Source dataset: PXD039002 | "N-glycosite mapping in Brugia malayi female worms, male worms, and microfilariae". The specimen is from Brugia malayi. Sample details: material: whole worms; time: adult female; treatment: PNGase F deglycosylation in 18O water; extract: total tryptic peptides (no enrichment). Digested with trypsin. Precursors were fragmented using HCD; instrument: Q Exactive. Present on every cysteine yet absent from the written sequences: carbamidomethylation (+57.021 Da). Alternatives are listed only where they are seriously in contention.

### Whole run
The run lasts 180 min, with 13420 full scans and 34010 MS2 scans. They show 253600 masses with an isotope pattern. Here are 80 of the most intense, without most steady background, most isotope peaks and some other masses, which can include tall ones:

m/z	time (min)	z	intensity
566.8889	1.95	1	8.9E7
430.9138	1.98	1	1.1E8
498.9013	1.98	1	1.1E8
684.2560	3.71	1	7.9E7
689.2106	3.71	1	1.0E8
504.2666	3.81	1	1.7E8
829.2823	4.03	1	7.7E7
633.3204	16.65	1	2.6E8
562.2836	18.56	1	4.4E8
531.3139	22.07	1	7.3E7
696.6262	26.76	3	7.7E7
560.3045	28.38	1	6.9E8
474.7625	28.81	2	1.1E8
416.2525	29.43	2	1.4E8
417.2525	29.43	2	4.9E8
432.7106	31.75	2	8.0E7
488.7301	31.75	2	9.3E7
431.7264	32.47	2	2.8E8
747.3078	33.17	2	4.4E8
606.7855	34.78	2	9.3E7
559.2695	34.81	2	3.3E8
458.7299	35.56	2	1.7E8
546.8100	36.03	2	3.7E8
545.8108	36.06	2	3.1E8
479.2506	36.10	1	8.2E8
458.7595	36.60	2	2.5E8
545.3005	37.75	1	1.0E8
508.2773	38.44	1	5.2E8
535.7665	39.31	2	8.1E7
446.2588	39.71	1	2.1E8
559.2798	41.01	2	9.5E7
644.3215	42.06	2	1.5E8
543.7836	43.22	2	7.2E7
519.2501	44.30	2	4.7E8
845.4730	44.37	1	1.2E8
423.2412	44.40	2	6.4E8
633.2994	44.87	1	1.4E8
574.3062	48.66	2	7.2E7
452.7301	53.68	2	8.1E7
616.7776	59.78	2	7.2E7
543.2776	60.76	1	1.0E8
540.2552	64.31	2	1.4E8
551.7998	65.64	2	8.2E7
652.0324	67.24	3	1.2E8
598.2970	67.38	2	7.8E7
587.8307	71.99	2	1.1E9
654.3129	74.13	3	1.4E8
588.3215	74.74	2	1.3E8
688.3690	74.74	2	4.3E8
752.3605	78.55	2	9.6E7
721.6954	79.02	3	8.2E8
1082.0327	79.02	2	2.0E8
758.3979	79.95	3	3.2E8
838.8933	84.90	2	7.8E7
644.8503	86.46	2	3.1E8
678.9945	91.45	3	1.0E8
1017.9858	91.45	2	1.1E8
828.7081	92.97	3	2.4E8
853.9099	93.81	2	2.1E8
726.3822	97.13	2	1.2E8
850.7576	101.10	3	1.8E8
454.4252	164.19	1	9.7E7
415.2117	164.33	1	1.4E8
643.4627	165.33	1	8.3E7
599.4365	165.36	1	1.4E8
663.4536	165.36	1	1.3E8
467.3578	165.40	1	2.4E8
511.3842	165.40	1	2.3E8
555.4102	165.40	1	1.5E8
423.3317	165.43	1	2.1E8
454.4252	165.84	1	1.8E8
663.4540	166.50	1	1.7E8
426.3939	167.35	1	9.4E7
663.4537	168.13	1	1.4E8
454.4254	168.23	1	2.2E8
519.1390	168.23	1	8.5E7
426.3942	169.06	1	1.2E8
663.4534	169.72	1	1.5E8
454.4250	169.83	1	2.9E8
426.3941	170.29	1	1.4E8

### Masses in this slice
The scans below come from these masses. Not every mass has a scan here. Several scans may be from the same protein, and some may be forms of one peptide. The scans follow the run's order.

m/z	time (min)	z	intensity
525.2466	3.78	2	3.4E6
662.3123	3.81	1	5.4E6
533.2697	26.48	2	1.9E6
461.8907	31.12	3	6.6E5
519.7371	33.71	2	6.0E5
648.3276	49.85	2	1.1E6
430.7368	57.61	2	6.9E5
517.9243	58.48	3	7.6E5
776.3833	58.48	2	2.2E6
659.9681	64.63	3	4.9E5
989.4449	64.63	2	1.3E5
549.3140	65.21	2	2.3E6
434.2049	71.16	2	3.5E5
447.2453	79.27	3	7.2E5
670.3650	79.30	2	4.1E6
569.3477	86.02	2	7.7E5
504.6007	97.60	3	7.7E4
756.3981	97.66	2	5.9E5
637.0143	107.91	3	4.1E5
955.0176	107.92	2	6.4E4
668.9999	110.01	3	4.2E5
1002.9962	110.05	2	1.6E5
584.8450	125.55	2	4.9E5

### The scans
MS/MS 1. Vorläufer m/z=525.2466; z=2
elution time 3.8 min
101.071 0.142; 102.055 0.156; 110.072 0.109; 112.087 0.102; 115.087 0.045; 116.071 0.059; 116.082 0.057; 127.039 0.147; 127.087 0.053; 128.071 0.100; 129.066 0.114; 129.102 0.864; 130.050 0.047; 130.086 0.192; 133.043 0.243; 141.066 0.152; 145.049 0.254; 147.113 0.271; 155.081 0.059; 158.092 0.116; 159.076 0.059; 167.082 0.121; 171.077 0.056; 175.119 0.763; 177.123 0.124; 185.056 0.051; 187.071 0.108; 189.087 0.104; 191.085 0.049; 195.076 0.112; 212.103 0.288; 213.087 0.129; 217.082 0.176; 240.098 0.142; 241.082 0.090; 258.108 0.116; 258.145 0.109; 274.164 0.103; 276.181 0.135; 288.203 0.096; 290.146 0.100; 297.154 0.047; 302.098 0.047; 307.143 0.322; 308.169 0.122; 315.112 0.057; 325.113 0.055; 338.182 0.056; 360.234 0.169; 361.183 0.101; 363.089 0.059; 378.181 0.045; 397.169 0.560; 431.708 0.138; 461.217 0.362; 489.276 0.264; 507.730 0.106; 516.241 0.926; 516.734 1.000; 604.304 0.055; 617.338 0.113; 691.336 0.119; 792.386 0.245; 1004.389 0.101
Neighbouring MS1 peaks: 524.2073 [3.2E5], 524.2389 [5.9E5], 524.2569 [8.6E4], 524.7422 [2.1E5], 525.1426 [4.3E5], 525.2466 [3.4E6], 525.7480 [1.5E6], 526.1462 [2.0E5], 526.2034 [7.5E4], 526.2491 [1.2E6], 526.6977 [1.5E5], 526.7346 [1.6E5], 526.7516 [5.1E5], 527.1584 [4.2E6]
Best candidate: QETSDEGKR (prob. 0.99)
Peak identities:
101.071 0.142 <a1>; 102.055 0.156 <immonium E>; 110.072 0.109 <n/a>; 112.087 0.102 <immonium R-NH3>; 115.087 0.045 <n/a>; 116.071 0.059 <n/a>; 116.082 0.057 <n/a>; 127.039 0.147 <n/a>; 127.087 0.053 <n/a>; 128.071 0.100 <n/a>; 129.066 0.114 <n/a>; 129.102 0.864 <n/a>; 130.050 0.047 <n/a>; 130.086 0.192 <n/a>; 133.043 0.243 <n/a>; 141.066 0.152 <n/a>; 145.049 0.254 <n/a>; 147.113 0.271 <n/a>; 155.081 0.059 <n/a>; 158.092 0.116 <y1-NH3>; 159.076 0.059 <n/a>; 167.082 0.121 <n/a>; 171.077 0.056 <n/a>; 175.119 0.763 <y1>; 177.123 0.124 <n/a>; 185.056 0.051 <n/a>; 187.071 0.108 <n/a>; 189.087 0.104 <n/a>; 191.085 0.049 <n/a>; 195.076 0.112 <n/a>; 212.103 0.288 <n/a>; 213.087 0.129 <n/a>; 217.082 0.176 <n/a>; 240.098 0.142 <b2-H2O>; 241.082 0.090 <b2-NH3>; 258.108 0.116 <b2>; 258.145 0.109 <n/a>; 274.164 0.103 <n/a>; 276.181 0.135 <n/a>; 288.203 0.096 <n/a>; 290.146 0.100 <n/a>; 297.154 0.047 <n/a>; 302.098 0.047 <int DEG>; 307.143 0.322 <n/a>; 308.169 0.122 <n/a>; 315.112 0.057 <n/a>; 325.113 0.055 <n/a>; 338.182 0.056 <n/a>; 360.234 0.169 <y3>; 361.183 0.101 <n/a>; 363.089 0.059 <n/a>; 378.181 0.045 <n/a>; 397.169 0.560 <n/a>; 431.708 0.138 <n/a>; 461.217 0.362 <y8++>; 489.276 0.264 <y4>; 507.730 0.106 <n/a>; 516.241 0.926 <p-H2O++>; 516.734 1.000 <p-NH3++>; 604.304 0.055 <y5>; 617.338 0.113 <n/a>; 691.336 0.119 <y6>; 792.386 0.245 <y7>; 1004.389 0.101 <n/a>

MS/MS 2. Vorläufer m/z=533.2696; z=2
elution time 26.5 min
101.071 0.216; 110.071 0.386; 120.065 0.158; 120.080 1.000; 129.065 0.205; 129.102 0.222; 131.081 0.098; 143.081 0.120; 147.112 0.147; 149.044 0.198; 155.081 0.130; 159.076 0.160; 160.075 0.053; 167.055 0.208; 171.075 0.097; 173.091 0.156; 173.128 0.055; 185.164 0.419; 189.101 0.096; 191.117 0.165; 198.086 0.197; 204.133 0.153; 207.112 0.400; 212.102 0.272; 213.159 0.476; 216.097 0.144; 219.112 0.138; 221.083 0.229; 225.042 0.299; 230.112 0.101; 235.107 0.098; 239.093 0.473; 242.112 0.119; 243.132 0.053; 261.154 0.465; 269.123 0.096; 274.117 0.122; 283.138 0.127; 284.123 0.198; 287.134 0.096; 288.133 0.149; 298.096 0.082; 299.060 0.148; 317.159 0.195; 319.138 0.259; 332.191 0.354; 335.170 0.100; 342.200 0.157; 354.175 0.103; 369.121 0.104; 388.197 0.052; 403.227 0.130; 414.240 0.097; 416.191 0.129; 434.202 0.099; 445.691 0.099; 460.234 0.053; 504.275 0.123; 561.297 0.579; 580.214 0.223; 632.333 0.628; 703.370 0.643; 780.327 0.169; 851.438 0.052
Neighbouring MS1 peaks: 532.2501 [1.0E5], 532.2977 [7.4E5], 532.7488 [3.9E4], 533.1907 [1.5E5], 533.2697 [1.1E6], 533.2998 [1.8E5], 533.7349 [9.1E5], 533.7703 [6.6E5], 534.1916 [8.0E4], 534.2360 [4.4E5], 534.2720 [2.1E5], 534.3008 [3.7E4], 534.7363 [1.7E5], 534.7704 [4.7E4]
Best candidate: AGSFAAGTAAGGK (prob. 0.99)
Peak identities:
101.071 0.216 <a2>; 110.071 0.386 <n/a>; 120.065 0.158 <n/a>; 120.080 1.000 <immonium F>; 129.065 0.205 <b2>; 129.102 0.222 <y1-H2O>; 131.081 0.098 <n/a>; 143.081 0.120 <n/a>; 147.112 0.147 <y1>; 149.044 0.198 <n/a>; 155.081 0.130 <n/a>; 159.076 0.160 <n/a>; 160.075 0.053 <n/a>; 167.055 0.208 <n/a>; 171.075 0.097 <n/a>; 173.091 0.156 <n/a>; 173.128 0.055 <n/a>; 185.164 0.419 <n/a>; 189.101 0.096 <n/a>; 191.117 0.165 <n/a>; 198.086 0.197 <b3-H2O>; 204.133 0.153 <y2>; 207.112 0.400 <n/a>; 212.102 0.272 <int AGT-H2O>; 213.159 0.476 <n/a>; 216.097 0.144 <b3>; 219.112 0.138 <n/a>; 221.083 0.229 <n/a>; 225.042 0.299 <n/a>; 230.112 0.101 <int AGT>; 235.107 0.098 <n/a>; 239.093 0.473 <n/a>; 242.112 0.119 <n/a>; 243.132 0.053 <n/a>; 261.154 0.465 <y3>; 269.123 0.096 <n/a>; 274.117 0.122 <n/a>; 283.138 0.127 <n/a>; 284.123 0.198 <n/a>; 287.134 0.096 <n/a>; 288.133 0.149 <n/a>; 298.096 0.082 <n/a>; 299.060 0.148 <n/a>; 317.159 0.195 <n/a>; 319.138 0.259 <n/a>; 332.191 0.354 <y4>; 335.170 0.100 <n/a>; 342.200 0.157 <n/a>; 354.175 0.103 <n/a>; 369.121 0.104 <n/a>; 388.197 0.052 <n/a>; 403.227 0.130 <y5>; 414.240 0.097 <n/a>; 416.191 0.129 <b5-H2O>; 434.202 0.099 <b5>; 445.691 0.099 <n/a>; 460.234 0.053 <y11-H2O++>; 504.275 0.123 <y6>; 561.297 0.579 <y7>; 580.214 0.223 <n/a>; 632.333 0.628 <y8>; 703.370 0.643 <y9>; 780.327 0.169 <n/a>; 851.438 0.052 <n/a>

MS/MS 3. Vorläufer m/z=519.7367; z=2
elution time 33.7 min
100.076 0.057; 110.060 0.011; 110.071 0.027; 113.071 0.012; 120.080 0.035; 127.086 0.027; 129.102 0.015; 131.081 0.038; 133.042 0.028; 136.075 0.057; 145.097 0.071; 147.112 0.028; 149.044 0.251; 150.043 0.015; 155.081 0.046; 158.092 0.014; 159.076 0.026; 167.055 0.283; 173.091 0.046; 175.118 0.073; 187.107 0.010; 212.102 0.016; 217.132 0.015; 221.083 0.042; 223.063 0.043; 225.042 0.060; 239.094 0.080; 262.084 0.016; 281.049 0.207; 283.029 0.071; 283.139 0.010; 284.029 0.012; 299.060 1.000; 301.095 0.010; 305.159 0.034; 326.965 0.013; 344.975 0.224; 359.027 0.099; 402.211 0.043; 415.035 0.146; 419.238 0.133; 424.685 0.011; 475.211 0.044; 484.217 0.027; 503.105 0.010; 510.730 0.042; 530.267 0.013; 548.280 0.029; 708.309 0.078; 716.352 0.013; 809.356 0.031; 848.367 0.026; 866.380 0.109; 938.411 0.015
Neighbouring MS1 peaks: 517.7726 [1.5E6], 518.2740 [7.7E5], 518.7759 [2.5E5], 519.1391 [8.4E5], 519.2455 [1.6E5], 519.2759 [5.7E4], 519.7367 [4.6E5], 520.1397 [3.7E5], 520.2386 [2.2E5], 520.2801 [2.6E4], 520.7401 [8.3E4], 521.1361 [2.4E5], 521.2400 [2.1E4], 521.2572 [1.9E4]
Best candidate: ATGTCEPFR (prob. 0.99)
Peak identities:
100.076 0.057 <n/a>; 110.060 0.011 <n/a>; 110.071 0.027 <n/a>; 113.071 0.012 <n/a>; 120.080 0.035 <immonium F>; 127.086 0.027 <n/a>; 129.102 0.015 <n/a>; 131.081 0.038 <n/a>; 133.042 0.028 <immonium C(cam)>; 136.075 0.057 <n/a>; 145.097 0.071 <a2>; 147.112 0.028 <n/a>; 149.044 0.251 <n/a>; 150.043 0.015 <n/a>; 155.081 0.046 <b2-H2O>; 158.092 0.014 <y1-NH3>; 159.076 0.026 <n/a>; 167.055 0.283 <n/a>; 173.091 0.046 <b2>; 175.118 0.073 <y1>; 187.107 0.010 <n/a>; 212.102 0.016 <b3-H2O>; 217.132 0.015 <n/a>; 221.083 0.042 <n/a>; 223.063 0.043 <n/a>; 225.042 0.060 <n/a>; 239.094 0.080 <n/a>; 262.084 0.016 <n/a>; 281.049 0.207 <n/a>; 283.029 0.071 <n/a>; 283.139 0.010 <n/a>; 284.029 0.012 <n/a>; 299.060 1.000 <n/a>; 301.095 0.010 <n/a>; 305.159 0.034 <y2-NH3>; 326.965 0.013 <n/a>; 344.975 0.224 <n/a>; 359.027 0.099 <n/a>; 402.211 0.043 <y3-NH3>; 415.035 0.146 <n/a>; 419.238 0.133 <y3>; 424.685 0.011 <y7-H2O++>; 475.211 0.044 <y8-H2O++>; 484.217 0.027 <y8++>; 503.105 0.010 <n/a>; 510.730 0.042 <p-H2O++>; 530.267 0.013 <y4-H2O>; 548.280 0.029 <y4>; 708.309 0.078 <y5>; 716.352 0.013 <n/a>; 809.356 0.031 <y6>; 848.367 0.026 <y7-H2O>; 866.380 0.109 <y7>; 938.411 0.015 <n/a>

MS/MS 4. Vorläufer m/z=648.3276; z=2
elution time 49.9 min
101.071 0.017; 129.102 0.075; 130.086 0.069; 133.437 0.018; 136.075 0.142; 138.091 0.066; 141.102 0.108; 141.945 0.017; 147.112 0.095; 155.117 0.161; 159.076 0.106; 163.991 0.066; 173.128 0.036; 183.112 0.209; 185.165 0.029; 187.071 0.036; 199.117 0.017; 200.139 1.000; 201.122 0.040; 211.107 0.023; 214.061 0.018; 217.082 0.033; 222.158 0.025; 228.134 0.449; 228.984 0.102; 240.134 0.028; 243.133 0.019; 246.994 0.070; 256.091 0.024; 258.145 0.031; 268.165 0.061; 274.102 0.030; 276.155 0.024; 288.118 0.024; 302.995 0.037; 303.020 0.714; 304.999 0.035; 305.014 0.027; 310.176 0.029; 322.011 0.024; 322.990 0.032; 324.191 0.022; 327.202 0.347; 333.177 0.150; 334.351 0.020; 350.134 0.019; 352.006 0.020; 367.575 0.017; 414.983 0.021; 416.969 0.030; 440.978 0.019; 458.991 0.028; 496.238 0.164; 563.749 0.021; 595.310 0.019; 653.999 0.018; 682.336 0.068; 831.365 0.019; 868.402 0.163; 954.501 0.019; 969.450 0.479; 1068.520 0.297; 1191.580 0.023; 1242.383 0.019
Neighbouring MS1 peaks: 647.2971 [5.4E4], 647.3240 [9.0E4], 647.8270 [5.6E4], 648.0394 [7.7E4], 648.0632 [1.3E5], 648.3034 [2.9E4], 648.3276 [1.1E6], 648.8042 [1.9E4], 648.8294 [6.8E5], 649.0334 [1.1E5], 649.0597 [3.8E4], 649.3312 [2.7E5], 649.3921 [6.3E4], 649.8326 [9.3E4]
Best candidate: NLVTGESVYGEK (prob. 0.99)
Peak identities:
101.071 0.017 <n/a>; 129.102 0.075 <y1-H2O>; 130.086 0.069 <y1-NH3>; 133.437 0.018 <n/a>; 136.075 0.142 <immonium Y>; 138.091 0.066 <n/a>; 141.102 0.108 <n/a>; 141.945 0.017 <n/a>; 147.112 0.095 <y1>; 155.117 0.161 <n/a>; 159.076 0.106 <int TG>; 163.991 0.066 <n/a>; 173.128 0.036 <int VT-CO>; 183.112 0.209 <int VT-H2O>; 185.165 0.029 <n/a>; 187.071 0.036 <int GE>; 199.117 0.017 <n/a>; 200.139 1.000 <a2>; 201.122 0.040 <int VT>; 211.107 0.023 <b2-NH3>; 214.061 0.018 <n/a>; 217.082 0.033 <int ES>; 222.158 0.025 <n/a>; 228.134 0.449 <b2>; 228.984 0.102 <n/a>; 240.134 0.028 <n/a>; 243.133 0.019 <n/a>; 246.994 0.070 <n/a>; 256.091 0.024 <int GES-H2O>; 258.145 0.031 <y2-H2O>; 268.165 0.061 <n/a>; 274.102 0.030 <int GES>; 276.155 0.024 <y2>; 288.118 0.024 <int TGE>; 302.995 0.037 <n/a>; 303.020 0.714 <n/a>; 304.999 0.035 <n/a>; 305.014 0.027 <n/a>; 310.176 0.029 <b3-NH3>; 322.011 0.024 <n/a>; 322.990 0.032 <n/a>; 324.191 0.022 <n/a>; 327.202 0.347 <b3>; 333.177 0.150 <y3>; 334.351 0.020 <n/a>; 350.134 0.019 <int YGE>; 352.006 0.020 <n/a>; 367.575 0.017 <n/a>; 414.983 0.021 <n/a>; 416.969 0.030 <n/a>; 440.978 0.019 <n/a>; 458.991 0.028 <n/a>; 496.238 0.164 <y4>; 563.749 0.021 <n/a>; 595.310 0.019 <y5>; 653.999 0.018 <n/a>; 682.336 0.068 <y6>; 831.365 0.019 <n/a>; 868.402 0.163 <y8>; 954.501 0.019 <n/a>; 969.450 0.479 <y9>; 1068.520 0.297 <y10>; 1191.580 0.023 <n/a>; 1242.383 0.019 <n/a>

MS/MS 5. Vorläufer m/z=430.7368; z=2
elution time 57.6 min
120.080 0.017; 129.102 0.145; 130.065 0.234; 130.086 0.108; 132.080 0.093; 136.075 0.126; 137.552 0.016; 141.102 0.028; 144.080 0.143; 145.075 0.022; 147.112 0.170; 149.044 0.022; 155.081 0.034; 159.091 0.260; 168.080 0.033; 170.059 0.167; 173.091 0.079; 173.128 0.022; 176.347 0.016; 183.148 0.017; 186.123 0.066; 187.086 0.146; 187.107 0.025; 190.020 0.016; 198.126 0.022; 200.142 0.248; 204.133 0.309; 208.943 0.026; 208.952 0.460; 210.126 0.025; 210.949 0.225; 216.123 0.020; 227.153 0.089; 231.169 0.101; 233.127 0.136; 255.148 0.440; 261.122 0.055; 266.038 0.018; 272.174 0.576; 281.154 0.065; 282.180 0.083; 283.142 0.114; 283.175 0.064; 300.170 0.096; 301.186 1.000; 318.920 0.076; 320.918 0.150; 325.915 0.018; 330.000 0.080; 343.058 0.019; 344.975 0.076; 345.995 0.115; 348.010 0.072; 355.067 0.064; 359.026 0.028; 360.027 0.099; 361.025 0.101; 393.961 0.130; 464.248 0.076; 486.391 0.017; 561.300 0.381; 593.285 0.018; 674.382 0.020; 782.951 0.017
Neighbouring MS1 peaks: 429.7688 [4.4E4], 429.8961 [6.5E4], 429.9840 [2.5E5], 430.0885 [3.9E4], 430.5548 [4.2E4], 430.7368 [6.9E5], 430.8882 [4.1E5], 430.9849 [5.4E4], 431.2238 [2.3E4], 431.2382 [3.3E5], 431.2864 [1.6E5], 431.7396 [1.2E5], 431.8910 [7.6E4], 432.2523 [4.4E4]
Best candidate: WLPYPGK (prob. 0.99)
Peak identities:
120.080 0.017 <n/a>; 129.102 0.145 <y1-H2O>; 130.065 0.234 <n/a>; 130.086 0.108 <y1-NH3>; 132.080 0.093 <n/a>; 136.075 0.126 <immonium Y>; 137.552 0.016 <n/a>; 141.102 0.028 <n/a>; 144.080 0.143 <n/a>; 145.075 0.022 <n/a>; 147.112 0.170 <y1>; 149.044 0.022 <n/a>; 155.081 0.034 <int PG>; 159.091 0.260 <immonium W>; 168.080 0.033 <n/a>; 170.059 0.167 <n/a>; 173.091 0.079 <n/a>; 173.128 0.022 <n/a>; 176.347 0.016 <n/a>; 183.148 0.017 <n/a>; 186.123 0.066 <y2-H2O>; 187.086 0.146 <n/a>; 187.107 0.025 <y2-NH3>; 190.020 0.016 <n/a>; 198.126 0.022 <n/a>; 200.142 0.248 <n/a>; 204.133 0.309 <y2>; 208.943 0.026 <n/a>; 208.952 0.460 <n/a>; 210.126 0.025 <n/a>; 210.949 0.225 <n/a>; 216.123 0.020 <n/a>; 227.153 0.089 <n/a>; 231.169 0.101 <n/a>; 233.127 0.136 <int PY-CO>; 255.148 0.440 <n/a>; 261.122 0.055 <int PY>; 266.038 0.018 <n/a>; 272.174 0.576 <a2>; 281.154 0.065 <y5++>; 282.180 0.083 <n/a>; 283.142 0.114 <n/a>; 283.175 0.064 <y3-H2O>; 300.170 0.096 <b2>; 301.186 1.000 <y3>; 318.920 0.076 <n/a>; 320.918 0.150 <n/a>; 325.915 0.018 <n/a>; 330.000 0.080 <n/a>; 343.058 0.019 <n/a>; 344.975 0.076 <n/a>; 345.995 0.115 <n/a>; 348.010 0.072 <n/a>; 355.067 0.064 <n/a>; 359.026 0.028 <n/a>; 360.027 0.099 <n/a>; 361.025 0.101 <n/a>; 393.961 0.130 <n/a>; 464.248 0.076 <y4>; 486.391 0.017 <n/a>; 561.300 0.381 <y5>; 593.285 0.018 <n/a>; 674.382 0.020 <y6>; 782.951 0.017 <n/a>

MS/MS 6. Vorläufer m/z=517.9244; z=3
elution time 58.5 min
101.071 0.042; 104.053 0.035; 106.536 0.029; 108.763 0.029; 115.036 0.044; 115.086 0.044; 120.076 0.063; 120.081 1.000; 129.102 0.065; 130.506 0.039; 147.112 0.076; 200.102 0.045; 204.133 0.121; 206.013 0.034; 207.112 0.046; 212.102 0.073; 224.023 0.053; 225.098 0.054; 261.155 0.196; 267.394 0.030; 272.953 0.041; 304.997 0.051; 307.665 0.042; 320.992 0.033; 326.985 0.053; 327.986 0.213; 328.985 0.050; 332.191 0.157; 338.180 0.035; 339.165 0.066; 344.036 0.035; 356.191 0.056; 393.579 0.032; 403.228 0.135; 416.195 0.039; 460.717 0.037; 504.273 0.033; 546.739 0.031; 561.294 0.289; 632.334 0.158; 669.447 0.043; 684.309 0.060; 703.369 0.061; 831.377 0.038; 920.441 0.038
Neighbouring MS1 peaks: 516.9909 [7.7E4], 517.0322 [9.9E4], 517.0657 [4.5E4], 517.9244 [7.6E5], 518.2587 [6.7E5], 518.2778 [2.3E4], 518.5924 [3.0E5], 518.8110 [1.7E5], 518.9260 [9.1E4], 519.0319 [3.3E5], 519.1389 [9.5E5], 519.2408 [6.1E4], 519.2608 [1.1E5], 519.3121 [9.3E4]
Against scan 2, this peptide measures about 486.23 Da heavier. Recurring here: scan 2's y2, y3, y4, y5, y6, y7, y8 and y9.
Best candidate: QNLMAGSFAAGTAAGGK (prob. 0.99)
Peak identities:
101.071 0.042 <a1>; 104.053 0.035 <immonium M>; 106.536 0.029 <n/a>; 108.763 0.029 <n/a>; 115.036 0.044 <n/a>; 115.086 0.044 <n/a>; 120.076 0.063 <n/a>; 120.081 1.000 <immonium F>; 129.102 0.065 <y1-H2O>; 130.506 0.039 <n/a>; 147.112 0.076 <y1>; 200.102 0.045 <int AAG>; 204.133 0.121 <y2>; 206.013 0.034 <n/a>; 207.112 0.046 <n/a>; 212.102 0.073 <n/a>; 224.023 0.053 <n/a>; 225.098 0.054 <b2-H2O>; 261.155 0.196 <y3>; 267.394 0.030 <n/a>; 272.953 0.041 <n/a>; 304.997 0.051 <n/a>; 307.665 0.042 <y8-H2O++>; 320.992 0.033 <n/a>; 326.985 0.053 <n/a>; 327.986 0.213 <n/a>; 328.985 0.050 <n/a>; 332.191 0.157 <y4>; 338.180 0.035 <b3-H2O>; 339.165 0.066 <b3-NH3>; 344.036 0.035 <n/a>; 356.191 0.056 <b3>; 393.579 0.032 <n/a>; 403.228 0.135 <y5>; 416.195 0.039 <n/a>; 460.717 0.037 <n/a>; 504.273 0.033 <y6>; 546.739 0.031 <n/a>; 561.294 0.289 <y7>; 632.334 0.158 <y8>; 669.447 0.043 <n/a>; 684.309 0.060 <b7-H2O>; 703.369 0.061 <y9>; 831.377 0.038 <b8-H2O>; 920.441 0.038 <n/a>

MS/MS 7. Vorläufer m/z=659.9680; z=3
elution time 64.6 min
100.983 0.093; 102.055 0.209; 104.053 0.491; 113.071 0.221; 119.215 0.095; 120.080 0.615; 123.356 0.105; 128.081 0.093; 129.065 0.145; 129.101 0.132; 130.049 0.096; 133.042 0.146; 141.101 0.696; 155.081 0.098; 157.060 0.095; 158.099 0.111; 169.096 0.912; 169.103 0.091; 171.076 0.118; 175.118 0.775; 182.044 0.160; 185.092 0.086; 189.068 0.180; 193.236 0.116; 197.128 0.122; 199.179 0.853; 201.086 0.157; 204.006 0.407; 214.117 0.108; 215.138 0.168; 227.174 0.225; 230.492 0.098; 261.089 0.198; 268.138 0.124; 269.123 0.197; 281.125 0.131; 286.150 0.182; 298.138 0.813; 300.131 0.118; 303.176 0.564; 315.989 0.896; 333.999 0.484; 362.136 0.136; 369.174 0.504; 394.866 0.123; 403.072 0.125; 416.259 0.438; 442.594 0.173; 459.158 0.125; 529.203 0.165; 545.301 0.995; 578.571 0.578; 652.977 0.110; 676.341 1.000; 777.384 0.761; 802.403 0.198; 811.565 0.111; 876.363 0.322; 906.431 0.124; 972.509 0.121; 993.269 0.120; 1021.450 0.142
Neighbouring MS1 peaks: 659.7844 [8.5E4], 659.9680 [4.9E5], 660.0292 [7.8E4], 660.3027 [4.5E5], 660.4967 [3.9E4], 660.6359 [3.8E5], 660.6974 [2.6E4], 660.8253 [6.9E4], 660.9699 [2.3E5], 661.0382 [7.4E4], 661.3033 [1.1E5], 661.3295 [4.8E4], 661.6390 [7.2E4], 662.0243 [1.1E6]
Best candidate: LLPAEACSDDETMEIQR (prob. 0.99)
Peak identities:
100.983 0.093 <n/a>; 102.055 0.209 <immonium E>; 104.053 0.491 <immonium M>; 113.071 0.221 <n/a>; 119.215 0.095 <n/a>; 120.080 0.615 <n/a>; 123.356 0.105 <n/a>; 128.081 0.093 <n/a>; 129.065 0.145 <n/a>; 129.101 0.132 <n/a>; 130.049 0.096 <n/a>; 133.042 0.146 <immonium C(cam)>; 141.101 0.696 <n/a>; 155.081 0.098 <n/a>; 157.060 0.095 <n/a>; 158.099 0.111 <n/a>; 169.096 0.912 <n/a>; 169.103 0.091 <n/a>; 171.076 0.118 <n/a>; 175.118 0.775 <y1>; 182.044 0.160 <n/a>; 185.092 0.086 <n/a>; 189.068 0.180 <n/a>; 193.236 0.116 <n/a>; 197.128 0.122 <n/a>; 199.179 0.853 <a2>; 201.086 0.157 <n/a>; 204.006 0.407 <n/a>; 214.117 0.108 <n/a>; 215.138 0.168 <n/a>; 227.174 0.225 <b2>; 230.492 0.098 <n/a>; 261.089 0.198 <n/a>; 268.138 0.124 <n/a>; 269.123 0.197 <n/a>; 281.125 0.131 <n/a>; 286.150 0.182 <y2-NH3>; 298.138 0.813 <int PAE>; 300.131 0.118 <n/a>; 303.176 0.564 <y2>; 315.989 0.896 <n/a>; 333.999 0.484 <n/a>; 362.136 0.136 <int ETM>; 369.174 0.504 <int PAEA>; 394.866 0.123 <n/a>; 403.072 0.125 <n/a>; 416.259 0.438 <y3>; 442.594 0.173 <n/a>; 459.158 0.125 <n/a>; 529.203 0.165 <int PAEAC>; 545.301 0.995 <y4>; 578.571 0.578 <n/a>; 652.977 0.110 <n/a>; 676.341 1.000 <y5>; 777.384 0.761 <y6>; 802.403 0.198 <n/a>; 811.565 0.111 <n/a>; 876.363 0.322 <y15++>; 906.431 0.124 <y7>; 972.509 0.121 <n/a>; 993.269 0.120 <n/a>; 1021.450 0.142 <y8>

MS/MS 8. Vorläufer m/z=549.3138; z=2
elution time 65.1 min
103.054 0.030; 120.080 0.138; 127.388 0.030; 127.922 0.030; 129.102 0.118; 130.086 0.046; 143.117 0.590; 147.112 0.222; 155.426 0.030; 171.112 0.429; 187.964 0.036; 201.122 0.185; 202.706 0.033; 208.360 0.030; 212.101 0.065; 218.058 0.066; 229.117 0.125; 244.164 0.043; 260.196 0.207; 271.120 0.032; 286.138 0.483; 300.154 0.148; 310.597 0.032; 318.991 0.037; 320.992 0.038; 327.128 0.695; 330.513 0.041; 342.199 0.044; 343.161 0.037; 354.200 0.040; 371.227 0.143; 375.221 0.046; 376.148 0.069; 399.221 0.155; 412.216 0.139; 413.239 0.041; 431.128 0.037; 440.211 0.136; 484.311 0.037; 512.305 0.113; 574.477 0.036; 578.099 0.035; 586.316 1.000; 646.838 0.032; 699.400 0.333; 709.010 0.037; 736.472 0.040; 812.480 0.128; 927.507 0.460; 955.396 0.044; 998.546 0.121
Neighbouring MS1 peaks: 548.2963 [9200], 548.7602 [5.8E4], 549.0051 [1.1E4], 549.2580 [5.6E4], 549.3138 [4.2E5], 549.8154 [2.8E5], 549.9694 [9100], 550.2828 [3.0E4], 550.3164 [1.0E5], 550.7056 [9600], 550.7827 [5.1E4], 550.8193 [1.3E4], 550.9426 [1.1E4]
Best candidate: VADLLPNDIK (prob. 0.99)
Peak identities:
103.054 0.030 <n/a>; 120.080 0.138 <n/a>; 127.388 0.030 <n/a>; 127.922 0.030 <n/a>; 129.102 0.118 <y1-H2O>; 130.086 0.046 <y1-NH3>; 143.117 0.590 <a2>; 147.112 0.222 <y1>; 155.426 0.030 <n/a>; 171.112 0.429 <b2>; 187.964 0.036 <n/a>; 201.122 0.185 <int DL-CO>; 202.706 0.033 <n/a>; 208.360 0.030 <n/a>; 212.101 0.065 <int PN>; 218.058 0.066 <n/a>; 229.117 0.125 <int DL>; 244.164 0.043 <n/a>; 260.196 0.207 <y2>; 271.120 0.032 <n/a>; 286.138 0.483 <b3>; 300.154 0.148 <int ADL>; 310.597 0.032 <n/a>; 318.991 0.037 <n/a>; 320.992 0.038 <n/a>; 327.128 0.695 <int PND>; 330.513 0.041 <n/a>; 342.199 0.044 <int DLL>; 343.161 0.037 <int NDI>; 354.200 0.040 <n/a>; 371.227 0.143 <a4>; 375.221 0.046 <y3>; 376.148 0.069 <n/a>; 399.221 0.155 <b4>; 412.216 0.139 <n/a>; 413.239 0.041 <int ADLL>; 431.128 0.037 <n/a>; 440.211 0.136 <int LPND>; 484.311 0.037 <a5>; 512.305 0.113 <b5>; 574.477 0.036 <n/a>; 578.099 0.035 <n/a>; 586.316 1.000 <y5>; 646.838 0.032 <n/a>; 699.400 0.333 <y6>; 709.010 0.037 <n/a>; 736.472 0.040 <n/a>; 812.480 0.128 <y7>; 927.507 0.460 <y8>; 955.396 0.044 <n/a>; 998.546 0.121 <y9>

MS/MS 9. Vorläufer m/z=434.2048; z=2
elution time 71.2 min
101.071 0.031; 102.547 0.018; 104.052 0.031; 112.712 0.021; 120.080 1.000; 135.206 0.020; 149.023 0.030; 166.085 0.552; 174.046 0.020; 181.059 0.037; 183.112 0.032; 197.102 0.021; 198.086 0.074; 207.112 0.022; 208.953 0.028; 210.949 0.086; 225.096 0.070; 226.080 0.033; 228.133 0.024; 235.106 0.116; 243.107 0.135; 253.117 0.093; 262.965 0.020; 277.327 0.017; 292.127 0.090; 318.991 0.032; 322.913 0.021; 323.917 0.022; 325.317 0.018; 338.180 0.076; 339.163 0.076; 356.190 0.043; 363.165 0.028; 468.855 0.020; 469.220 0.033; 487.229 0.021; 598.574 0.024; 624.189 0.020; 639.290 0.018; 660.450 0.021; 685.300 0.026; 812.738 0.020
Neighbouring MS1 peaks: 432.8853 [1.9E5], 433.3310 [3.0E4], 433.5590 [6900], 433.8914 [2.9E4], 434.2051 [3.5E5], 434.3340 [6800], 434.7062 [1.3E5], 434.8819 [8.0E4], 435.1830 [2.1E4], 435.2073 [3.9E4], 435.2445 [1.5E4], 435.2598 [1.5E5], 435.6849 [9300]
Best candidate: QNLMAGSF (prob. 0.99)
Peak identities:
101.071 0.031 <a1>; 102.547 0.018 <n/a>; 104.052 0.031 <immonium M>; 112.712 0.021 <n/a>; 120.080 1.000 <immonium F>; 135.206 0.020 <n/a>; 149.023 0.030 <n/a>; 166.085 0.552 <y1>; 174.046 0.020 <n/a>; 181.059 0.037 <n/a>; 183.112 0.032 <n/a>; 197.102 0.021 <n/a>; 198.086 0.074 <n/a>; 207.112 0.022 <n/a>; 208.953 0.028 <n/a>; 210.949 0.086 <n/a>; 225.096 0.070 <b2-H2O>; 226.080 0.033 <b2-NH3>; 228.133 0.024 <int NL>; 235.106 0.116 <y2-H2O>; 243.107 0.135 <b2>; 253.117 0.093 <y2>; 262.965 0.020 <n/a>; 277.327 0.017 <n/a>; 292.127 0.090 <y3-H2O>; 318.991 0.032 <n/a>; 322.913 0.021 <n/a>; 323.917 0.022 <n/a>; 325.317 0.018 <n/a>; 338.180 0.076 <b3-H2O>; 339.163 0.076 <b3-NH3>; 356.190 0.043 <b3>; 363.165 0.028 <y4-H2O>; 468.855 0.020 <n/a>; 469.220 0.033 <b4-H2O>; 487.229 0.021 <b4>; 598.574 0.024 <n/a>; 624.189 0.020 <n/a>; 639.290 0.018 <n/a>; 660.450 0.021 <n/a>; 685.300 0.026 <n/a>; 812.738 0.020 <n/a>

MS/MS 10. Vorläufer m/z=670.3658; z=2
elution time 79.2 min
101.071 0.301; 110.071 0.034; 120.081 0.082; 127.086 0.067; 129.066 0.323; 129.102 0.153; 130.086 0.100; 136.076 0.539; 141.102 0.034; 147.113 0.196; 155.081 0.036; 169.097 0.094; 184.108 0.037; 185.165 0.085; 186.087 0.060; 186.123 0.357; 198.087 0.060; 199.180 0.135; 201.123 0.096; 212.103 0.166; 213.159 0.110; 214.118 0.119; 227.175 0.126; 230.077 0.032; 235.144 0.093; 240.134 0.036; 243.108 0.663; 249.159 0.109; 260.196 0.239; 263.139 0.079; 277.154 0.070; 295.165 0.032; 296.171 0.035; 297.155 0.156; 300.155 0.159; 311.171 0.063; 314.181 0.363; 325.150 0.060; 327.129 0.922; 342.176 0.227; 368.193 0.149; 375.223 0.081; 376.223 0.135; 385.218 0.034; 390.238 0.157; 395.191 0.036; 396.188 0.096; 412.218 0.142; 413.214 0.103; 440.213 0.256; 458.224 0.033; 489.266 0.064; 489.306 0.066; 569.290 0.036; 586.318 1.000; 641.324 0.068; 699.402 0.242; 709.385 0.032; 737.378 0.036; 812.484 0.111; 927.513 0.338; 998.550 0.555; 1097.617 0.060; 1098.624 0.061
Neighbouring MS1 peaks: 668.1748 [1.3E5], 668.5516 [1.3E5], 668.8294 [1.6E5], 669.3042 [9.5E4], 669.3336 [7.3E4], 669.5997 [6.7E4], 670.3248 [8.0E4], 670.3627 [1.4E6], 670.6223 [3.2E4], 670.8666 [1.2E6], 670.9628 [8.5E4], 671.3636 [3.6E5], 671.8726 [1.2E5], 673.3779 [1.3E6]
Relative to scan 8, the neutral mass is about 242.10 Da heavier. The peaks in common include that scan's y1, y2, y3, y5, y6, y7, y8 and y9. Moved by the same mass: that scan's b2 to 413.214 (b5 here), b4 to 641.324 (b7 here).
Best candidate: GANVADLLPNDIK (prob. 0.99)
Peak identities:
101.071 0.301 <a2>; 110.071 0.034 <n/a>; 120.081 0.082 <n/a>; 127.086 0.067 <n/a>; 129.066 0.323 <b2>; 129.102 0.153 <y1-H2O>; 130.086 0.100 <y1-NH3>; 136.076 0.539 <n/a>; 141.102 0.034 <n/a>; 147.113 0.196 <y1>; 155.081 0.036 <n/a>; 169.097 0.094 <n/a>; 184.108 0.037 <int PN-CO>; 185.165 0.085 <n/a>; 186.087 0.060 <int AN>; 186.123 0.357 <int NV-CO>; 198.087 0.060 <n/a>; 199.180 0.135 <int LL-CO>; 201.123 0.096 <n/a>; 212.103 0.166 <int PN>; 213.159 0.110 <n/a>; 214.118 0.119 <int NV>; 227.175 0.126 <int LL>; 230.077 0.032 <int ND>; 235.144 0.093 <n/a>; 240.134 0.036 <n/a>; 243.108 0.663 <b3>; 249.159 0.109 <n/a>; 260.196 0.239 <y2>; 263.139 0.079 <n/a>; 277.154 0.070 <n/a>; 295.165 0.032 <n/a>; 296.171 0.035 <n/a>; 297.155 0.156 <n/a>; 300.155 0.159 <int ADL>; 311.171 0.063 <n/a>; 314.181 0.363 <a4>; 325.150 0.060 <b4-NH3>; 327.129 0.922 <int PND>; 342.176 0.227 <b4>; 368.193 0.149 <n/a>; 375.223 0.081 <y3>; 376.223 0.135 <n/a>; 385.218 0.034 <a5>; 390.238 0.157 <n/a>; 395.191 0.036 <n/a>; 396.188 0.096 <b5-NH3>; 412.218 0.142 <n/a>; 413.214 0.103 <b5>; 440.213 0.256 <int LPND>; 458.224 0.033 <n/a>; 489.266 0.064 <y4>; 489.306 0.066 <n/a>; 569.290 0.036 <y5-NH3>; 586.318 1.000 <y5>; 641.324 0.068 <b7>; 699.402 0.242 <y6>; 709.385 0.032 <n/a>; 737.378 0.036 <b8-NH3>; 812.484 0.111 <y7>; 927.513 0.338 <y8>; 998.550 0.555 <y9>; 1097.617 0.060 <y10>; 1098.624 0.061 <y10 M+1>

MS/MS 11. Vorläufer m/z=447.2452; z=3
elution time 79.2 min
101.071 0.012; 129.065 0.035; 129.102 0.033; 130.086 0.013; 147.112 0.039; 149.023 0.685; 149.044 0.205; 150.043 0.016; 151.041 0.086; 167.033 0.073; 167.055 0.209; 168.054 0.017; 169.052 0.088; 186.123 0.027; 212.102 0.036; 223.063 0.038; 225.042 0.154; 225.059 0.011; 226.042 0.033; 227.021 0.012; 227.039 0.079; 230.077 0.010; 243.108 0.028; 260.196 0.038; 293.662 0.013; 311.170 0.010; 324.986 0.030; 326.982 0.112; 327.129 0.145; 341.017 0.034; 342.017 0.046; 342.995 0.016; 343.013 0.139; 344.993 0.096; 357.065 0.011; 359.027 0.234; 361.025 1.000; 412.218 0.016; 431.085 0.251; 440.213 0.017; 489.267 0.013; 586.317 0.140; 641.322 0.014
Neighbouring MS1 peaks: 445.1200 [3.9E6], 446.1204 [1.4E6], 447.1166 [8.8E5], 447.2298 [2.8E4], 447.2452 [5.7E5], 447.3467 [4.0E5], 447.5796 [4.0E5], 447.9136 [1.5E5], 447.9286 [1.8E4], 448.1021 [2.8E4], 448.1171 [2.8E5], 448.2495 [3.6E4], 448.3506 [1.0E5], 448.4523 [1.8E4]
The same neutral mass as scan 10, in a different charge state and at about the same time. The peaks in common include that scan's b2, b3, b7, y1, y2, y4 and y5.
Best candidate: GANVADLLPNDIK (prob. 0.90)
Peak identities:
101.071 0.012 <a2>; 129.065 0.035 <b2>; 129.102 0.033 <y1-H2O>; 130.086 0.013 <y1-NH3>; 147.112 0.039 <y1>; 149.023 0.685 <n/a>; 149.044 0.205 <n/a>; 150.043 0.016 <n/a>; 151.041 0.086 <n/a>; 167.033 0.073 <n/a>; 167.055 0.209 <n/a>; 168.054 0.017 <n/a>; 169.052 0.088 <n/a>; 186.123 0.027 <n/a>; 212.102 0.036 <n/a>; 223.063 0.038 <n/a>; 225.042 0.154 <n/a>; 225.059 0.011 <n/a>; 226.042 0.033 <n/a>; 227.021 0.012 <n/a>; 227.039 0.079 <n/a>; 230.077 0.010 <n/a>; 243.108 0.028 <b3>; 260.196 0.038 <y2>; 293.662 0.013 <y5++>; 311.170 0.010 <n/a>; 324.986 0.030 <n/a>; 326.982 0.112 <n/a>; 327.129 0.145 <n/a>; 341.017 0.034 <n/a>; 342.017 0.046 <n/a>; 342.995 0.016 <n/a>; 343.013 0.139 <n/a>; 344.993 0.096 <n/a>; 357.065 0.011 <n/a>; 359.027 0.234 <n/a>; 361.025 1.000 <n/a>; 412.218 0.016 <n/a>; 431.085 0.251 <n/a>; 440.213 0.017 <n/a>; 489.267 0.013 <y4>; 586.317 0.140 <y5>; 641.322 0.014 <b7>

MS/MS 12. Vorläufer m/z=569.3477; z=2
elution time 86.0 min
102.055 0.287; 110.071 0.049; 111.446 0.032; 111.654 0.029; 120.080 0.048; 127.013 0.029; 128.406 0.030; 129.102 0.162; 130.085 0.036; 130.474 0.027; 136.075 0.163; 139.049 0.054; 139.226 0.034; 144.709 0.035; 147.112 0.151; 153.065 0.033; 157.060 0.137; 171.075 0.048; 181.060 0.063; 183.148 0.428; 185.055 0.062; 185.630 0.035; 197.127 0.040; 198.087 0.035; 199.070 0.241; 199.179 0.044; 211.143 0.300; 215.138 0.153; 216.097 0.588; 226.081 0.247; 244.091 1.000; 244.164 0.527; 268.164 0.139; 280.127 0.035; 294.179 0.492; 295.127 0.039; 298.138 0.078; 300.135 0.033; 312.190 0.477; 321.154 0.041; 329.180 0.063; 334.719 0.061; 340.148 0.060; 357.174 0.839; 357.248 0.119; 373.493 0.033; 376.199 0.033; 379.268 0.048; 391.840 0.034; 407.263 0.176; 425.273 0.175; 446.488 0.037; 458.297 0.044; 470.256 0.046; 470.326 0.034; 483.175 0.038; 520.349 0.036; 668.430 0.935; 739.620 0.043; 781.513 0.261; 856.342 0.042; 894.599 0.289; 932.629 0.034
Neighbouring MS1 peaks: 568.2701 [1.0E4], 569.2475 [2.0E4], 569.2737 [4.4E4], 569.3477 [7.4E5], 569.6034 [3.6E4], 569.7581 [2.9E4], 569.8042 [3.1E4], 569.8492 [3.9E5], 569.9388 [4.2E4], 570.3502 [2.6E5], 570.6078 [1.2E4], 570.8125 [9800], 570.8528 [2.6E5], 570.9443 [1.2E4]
Best candidate: NELIPITLPK (prob. 0.99)
Peak identities:
102.055 0.287 <immonium E>; 110.071 0.049 <n/a>; 111.446 0.032 <n/a>; 111.654 0.029 <n/a>; 120.080 0.048 <n/a>; 127.013 0.029 <n/a>; 128.406 0.030 <n/a>; 129.102 0.162 <y1-H2O>; 130.085 0.036 <y1-NH3>; 130.474 0.027 <n/a>; 136.075 0.163 <n/a>; 139.049 0.054 <n/a>; 139.226 0.034 <n/a>; 144.709 0.035 <n/a>; 147.112 0.151 <y1>; 153.065 0.033 <n/a>; 157.060 0.137 <n/a>; 171.075 0.048 <n/a>; 181.060 0.063 <n/a>; 183.148 0.428 <int IP-CO>; 185.055 0.062 <n/a>; 185.630 0.035 <n/a>; 197.127 0.040 <int IT-H2O>; 198.087 0.035 <n/a>; 199.070 0.241 <n/a>; 199.179 0.044 <n/a>; 211.143 0.300 <int IP>; 215.138 0.153 <int IT>; 216.097 0.588 <a2>; 226.081 0.247 <b2-H2O>; 244.091 1.000 <b2>; 244.164 0.527 <y2>; 268.164 0.139 <n/a>; 280.127 0.035 <n/a>; 294.179 0.492 <int PIT-H2O>; 295.127 0.039 <n/a>; 298.138 0.078 <n/a>; 300.135 0.033 <n/a>; 312.190 0.477 <int PIT>; 321.154 0.041 <n/a>; 329.180 0.063 <a3>; 334.719 0.061 <y6++>; 340.148 0.060 <b3-NH3>; 357.174 0.839 <b3>; 357.248 0.119 <y3>; 373.493 0.033 <n/a>; 376.199 0.033 <n/a>; 379.268 0.048 <n/a>; 391.840 0.034 <n/a>; 407.263 0.176 <n/a>; 425.273 0.175 <int IPIT>; 446.488 0.037 <n/a>; 458.297 0.044 <y4>; 470.256 0.046 <b4>; 470.326 0.034 <n/a>; 483.175 0.038 <n/a>; 520.349 0.036 <n/a>; 668.430 0.935 <y6>; 739.620 0.043 <n/a>; 781.513 0.261 <y7>; 856.342 0.042 <n/a>; 894.599 0.289 <y8>; 932.629 0.034 <n/a>

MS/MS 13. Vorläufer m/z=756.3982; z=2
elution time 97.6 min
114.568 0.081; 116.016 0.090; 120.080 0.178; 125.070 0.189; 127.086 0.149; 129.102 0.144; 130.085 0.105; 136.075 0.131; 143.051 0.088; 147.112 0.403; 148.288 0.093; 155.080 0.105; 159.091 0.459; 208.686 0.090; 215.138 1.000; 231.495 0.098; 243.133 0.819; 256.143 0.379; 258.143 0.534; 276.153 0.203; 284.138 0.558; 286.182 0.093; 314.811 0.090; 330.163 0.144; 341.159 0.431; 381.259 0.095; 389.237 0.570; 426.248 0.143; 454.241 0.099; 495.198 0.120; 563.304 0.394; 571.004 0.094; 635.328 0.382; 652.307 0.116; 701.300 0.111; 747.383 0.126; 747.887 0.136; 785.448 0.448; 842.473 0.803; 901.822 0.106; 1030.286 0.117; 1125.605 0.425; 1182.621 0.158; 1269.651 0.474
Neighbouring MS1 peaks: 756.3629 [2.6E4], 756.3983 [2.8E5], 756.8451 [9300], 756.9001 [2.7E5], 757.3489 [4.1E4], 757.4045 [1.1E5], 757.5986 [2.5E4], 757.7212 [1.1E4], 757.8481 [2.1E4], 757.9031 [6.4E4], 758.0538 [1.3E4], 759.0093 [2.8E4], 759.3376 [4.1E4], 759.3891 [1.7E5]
Best candidate: IESGPWGPWIIEK (prob. 0.99)
Peak identities:
114.568 0.081 <n/a>; 116.016 0.090 <n/a>; 120.080 0.178 <n/a>; 125.070 0.189 <n/a>; 127.086 0.149 <int GP-CO>; 129.102 0.144 <y1-H2O>; 130.085 0.105 <y1-NH3>; 136.075 0.131 <n/a>; 143.051 0.088 <n/a>; 147.112 0.403 <y1>; 148.288 0.093 <n/a>; 155.080 0.105 <int GP>; 159.091 0.459 <immonium W>; 208.686 0.090 <n/a>; 215.138 1.000 <a2>; 231.495 0.098 <n/a>; 243.133 0.819 <b2>; 256.143 0.379 <int PW-CO>; 258.143 0.534 <y2-H2O>; 276.153 0.203 <y2>; 284.138 0.558 <int PW>; 286.182 0.093 <n/a>; 314.811 0.090 <n/a>; 330.163 0.144 <b3>; 341.159 0.431 <int GPW>; 381.259 0.095 <n/a>; 389.237 0.570 <y3>; 426.248 0.143 <n/a>; 454.241 0.099 <int GPWI>; 495.198 0.120 <n/a>; 563.304 0.394 <y9++>; 571.004 0.094 <n/a>; 635.328 0.382 <y11++>; 652.307 0.116 <b6-H2O>; 701.300 0.111 <n/a>; 747.383 0.126 <p-H2O++>; 747.887 0.136 <p-NH3++>; 785.448 0.448 <y6>; 842.473 0.803 <y7>; 901.822 0.106 <n/a>; 1030.286 0.117 <n/a>; 1125.605 0.425 <y9>; 1182.621 0.158 <y10>; 1269.651 0.474 <y11>

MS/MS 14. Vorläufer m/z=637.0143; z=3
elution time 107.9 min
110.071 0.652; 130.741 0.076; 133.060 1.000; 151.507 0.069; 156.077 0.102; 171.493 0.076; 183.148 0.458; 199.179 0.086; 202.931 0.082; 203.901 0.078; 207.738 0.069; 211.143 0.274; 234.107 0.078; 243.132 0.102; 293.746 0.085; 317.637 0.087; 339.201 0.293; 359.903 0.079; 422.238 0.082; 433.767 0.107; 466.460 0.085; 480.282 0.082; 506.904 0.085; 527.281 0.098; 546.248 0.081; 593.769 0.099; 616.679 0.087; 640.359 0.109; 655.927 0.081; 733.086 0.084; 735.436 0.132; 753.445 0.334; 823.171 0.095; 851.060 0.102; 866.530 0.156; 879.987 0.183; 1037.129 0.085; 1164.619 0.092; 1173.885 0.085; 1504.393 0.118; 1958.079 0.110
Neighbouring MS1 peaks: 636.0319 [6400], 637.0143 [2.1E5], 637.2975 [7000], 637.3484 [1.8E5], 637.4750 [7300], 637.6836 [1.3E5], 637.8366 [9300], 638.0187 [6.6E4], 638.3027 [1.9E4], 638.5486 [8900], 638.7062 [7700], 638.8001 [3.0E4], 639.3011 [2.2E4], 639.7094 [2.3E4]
Best candidate: LPIGATSILIEELHSTTN (prob. 0.90)
Peak identities:
110.071 0.652 <immonium H>; 130.741 0.076 <n/a>; 133.060 1.000 <y1>; 151.507 0.069 <n/a>; 156.077 0.102 <n/a>; 171.493 0.076 <n/a>; 183.148 0.458 <a2>; 199.179 0.086 <n/a>; 202.931 0.082 <n/a>; 203.901 0.078 <n/a>; 207.738 0.069 <n/a>; 211.143 0.274 <b2>; 234.107 0.078 <y2>; 243.132 0.102 <int IE>; 293.746 0.085 <n/a>; 317.637 0.087 <n/a>; 339.201 0.293 <int PIGA>; 359.903 0.079 <n/a>; 422.238 0.082 <n/a>; 433.767 0.107 <n/a>; 466.460 0.085 <n/a>; 480.282 0.082 <n/a>; 506.904 0.085 <n/a>; 527.281 0.098 <int PIGATS>; 546.248 0.081 <n/a>; 593.769 0.099 <n/a>; 616.679 0.087 <n/a>; 640.359 0.109 <b7>; 655.927 0.081 <n/a>; 733.086 0.084 <n/a>; 735.436 0.132 <b8-H2O>; 753.445 0.334 <b8>; 823.171 0.095 <n/a>; 851.060 0.102 <n/a>; 866.530 0.156 <b9>; 879.987 0.183 <b17-H2O++>; 1037.129 0.085 <n/a>; 1164.619 0.092 <n/a>; 1173.885 0.085 <n/a>; 1504.393 0.118 <n/a>; 1958.079 0.110 <n/a>

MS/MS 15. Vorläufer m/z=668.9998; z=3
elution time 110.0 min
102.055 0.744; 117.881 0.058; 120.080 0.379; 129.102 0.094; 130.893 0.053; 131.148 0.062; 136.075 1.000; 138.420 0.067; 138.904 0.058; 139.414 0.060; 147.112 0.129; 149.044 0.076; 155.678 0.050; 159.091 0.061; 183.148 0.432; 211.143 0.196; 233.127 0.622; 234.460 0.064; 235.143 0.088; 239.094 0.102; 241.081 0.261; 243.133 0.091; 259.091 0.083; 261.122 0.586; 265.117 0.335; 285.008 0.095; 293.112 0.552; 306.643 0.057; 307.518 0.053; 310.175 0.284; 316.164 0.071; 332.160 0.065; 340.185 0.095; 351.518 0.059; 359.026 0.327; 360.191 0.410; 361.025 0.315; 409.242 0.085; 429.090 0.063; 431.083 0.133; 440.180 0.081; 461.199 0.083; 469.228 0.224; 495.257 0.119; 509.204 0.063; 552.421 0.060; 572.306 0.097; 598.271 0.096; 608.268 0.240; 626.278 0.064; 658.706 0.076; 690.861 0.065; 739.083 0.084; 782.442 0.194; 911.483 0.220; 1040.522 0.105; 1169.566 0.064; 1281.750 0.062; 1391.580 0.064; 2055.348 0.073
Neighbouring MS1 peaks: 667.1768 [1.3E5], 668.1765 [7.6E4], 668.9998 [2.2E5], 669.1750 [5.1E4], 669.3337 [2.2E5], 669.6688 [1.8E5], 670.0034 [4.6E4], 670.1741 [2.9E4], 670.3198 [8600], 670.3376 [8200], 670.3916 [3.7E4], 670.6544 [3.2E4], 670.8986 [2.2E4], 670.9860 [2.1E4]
Best candidate: YEFSVPLEEEIPYVYK (prob. 0.99)
Peak identities:
102.055 0.744 <immonium E>; 117.881 0.058 <n/a>; 120.080 0.379 <immonium F>; 129.102 0.094 <y1-H2O>; 130.893 0.053 <n/a>; 131.148 0.062 <n/a>; 136.075 1.000 <immonium Y>; 138.420 0.067 <n/a>; 138.904 0.058 <n/a>; 139.414 0.060 <n/a>; 147.112 0.129 <y1>; 149.044 0.076 <n/a>; 155.678 0.050 <n/a>; 159.091 0.061 <n/a>; 183.148 0.432 <n/a>; 211.143 0.196 <n/a>; 233.127 0.622 <n/a>; 234.460 0.064 <n/a>; 235.143 0.088 <n/a>; 239.094 0.102 <n/a>; 241.081 0.261 <n/a>; 243.133 0.091 <n/a>; 259.091 0.083 <n/a>; 261.122 0.586 <n/a>; 265.117 0.335 <a2>; 285.008 0.095 <n/a>; 293.112 0.552 <b2>; 306.643 0.057 <n/a>; 307.518 0.053 <n/a>; 310.175 0.284 <y2>; 316.164 0.071 <n/a>; 332.160 0.065 <n/a>; 340.185 0.095 <int PLE>; 351.518 0.059 <n/a>; 359.026 0.327 <n/a>; 360.191 0.410 <int PYV>; 361.025 0.315 <n/a>; 409.242 0.085 <y3>; 429.090 0.063 <n/a>; 431.083 0.133 <n/a>; 440.180 0.081 <b3>; 461.199 0.083 <n/a>; 469.228 0.224 <int PLEE>; 495.257 0.119 <n/a>; 509.204 0.063 <b4-H2O>; 552.421 0.060 <n/a>; 572.306 0.097 <y4>; 598.271 0.096 <int PLEEE>; 608.268 0.240 <b5-H2O>; 626.278 0.064 <b5>; 658.706 0.076 <n/a>; 690.861 0.065 <n/a>; 739.083 0.084 <n/a>; 782.442 0.194 <y6>; 911.483 0.220 <y7>; 1040.522 0.105 <y8>; 1169.566 0.064 <y9>; 1281.750 0.062 <n/a>; 1391.580 0.064 <n/a>; 2055.348 0.073 <n/a>

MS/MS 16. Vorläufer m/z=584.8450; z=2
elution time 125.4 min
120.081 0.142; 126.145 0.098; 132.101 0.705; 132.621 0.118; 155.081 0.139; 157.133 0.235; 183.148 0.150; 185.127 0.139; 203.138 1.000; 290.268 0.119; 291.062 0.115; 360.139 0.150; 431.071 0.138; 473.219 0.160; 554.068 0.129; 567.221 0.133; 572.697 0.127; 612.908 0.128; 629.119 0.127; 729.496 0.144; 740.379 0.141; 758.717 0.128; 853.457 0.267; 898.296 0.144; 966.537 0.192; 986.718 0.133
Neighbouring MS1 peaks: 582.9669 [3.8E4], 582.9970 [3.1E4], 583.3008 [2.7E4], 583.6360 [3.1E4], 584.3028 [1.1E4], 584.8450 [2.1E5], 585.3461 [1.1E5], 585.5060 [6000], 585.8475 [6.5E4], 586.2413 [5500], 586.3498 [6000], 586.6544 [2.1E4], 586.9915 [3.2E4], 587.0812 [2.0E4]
Best candidate: GPITEELIIAL (prob. 0.99)
Peak identities:
120.081 0.142 <n/a>; 126.145 0.098 <n/a>; 132.101 0.705 <y1>; 132.621 0.118 <n/a>; 155.081 0.139 <b2>; 157.133 0.235 <n/a>; 183.148 0.150 <n/a>; 185.127 0.139 <y2-H2O>; 203.138 1.000 <y2>; 290.268 0.119 <n/a>; 291.062 0.115 <n/a>; 360.139 0.150 <int TEE>; 431.071 0.138 <n/a>; 473.219 0.160 <int ITEE>; 554.068 0.129 <n/a>; 567.221 0.133 <n/a>; 572.697 0.127 <n/a>; 612.908 0.128 <n/a>; 629.119 0.127 <n/a>; 729.496 0.144 <n/a>; 740.379 0.141 <b7>; 758.717 0.128 <n/a>; 853.457 0.267 <b8>; 898.296 0.144 <n/a>; 966.537 0.192 <b9>; 986.718 0.133 <n/a>

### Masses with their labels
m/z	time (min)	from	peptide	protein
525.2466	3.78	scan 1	QETSDEGKR	bma-tnt-2.1
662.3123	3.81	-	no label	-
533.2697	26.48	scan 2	AGSFAAGTAAGGK	bma-tnt-2.1
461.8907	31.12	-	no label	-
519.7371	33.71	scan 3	ATGTCEPFR	Bma-mig-6
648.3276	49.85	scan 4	NLVTGESVYGEK	bma-fib-1
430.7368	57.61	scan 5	WLPYPGK	Bma-mig-6
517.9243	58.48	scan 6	QNLMAGSFAAGTAAGGK	bma-tnt-2.1
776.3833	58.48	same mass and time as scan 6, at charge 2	QNLMAGSFAAGTAAGGK	bma-tnt-2.1
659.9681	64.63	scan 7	LLPAEACSDDETMEIQR	Bma-mig-6
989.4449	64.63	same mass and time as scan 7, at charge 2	LLPAEACSDDETMEIQR	Bma-mig-6
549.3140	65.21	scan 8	VADLLPNDIK	bma-tnt-2.1
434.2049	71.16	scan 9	QNLMAGSF	bma-tnt-2.1
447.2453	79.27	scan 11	GANVADLLPNDIK	bma-tnt-2.1
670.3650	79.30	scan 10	GANVADLLPNDIK	bma-tnt-2.1
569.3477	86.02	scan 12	NELIPITLPK	Bma-mig-6
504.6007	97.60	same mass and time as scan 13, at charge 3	IESGPWGPWIIEK	Bma-mig-6
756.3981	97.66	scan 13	IESGPWGPWIIEK	Bma-mig-6
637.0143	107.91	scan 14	LPIGATSILIEELHSTTN	Bma-mig-6
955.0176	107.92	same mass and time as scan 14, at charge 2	LPIGATSILIEELHSTTN	Bma-mig-6
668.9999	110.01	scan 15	YEFSVPLEEEIPYVYK	Bma-mig-6
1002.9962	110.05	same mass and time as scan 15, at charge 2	YEFSVPLEEEIPYVYK	Bma-mig-6
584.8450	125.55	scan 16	GPITEELIIAL	Bma-mig-6

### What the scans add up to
- Scans 1, 2, 6, 8, 9, 10 and 11: 6 peptides of Bm4284, isoform b (bma-tnt-2.1, A0A0H5S7W2). These scans cover residues 164-180, 200-208 and 222-234 of its 448 residues.
- Scans 3, 5, 7, 12, 13, 14, 15 and 16: 8 peptides of Papilin (Bma-mig-6, A0A4E9FM26). These scans cover residues 76-88, 151-157, 248-265, 317-327, 340-355, 508-524, 1385-1394 and 1431-1439 of its 2166 residues.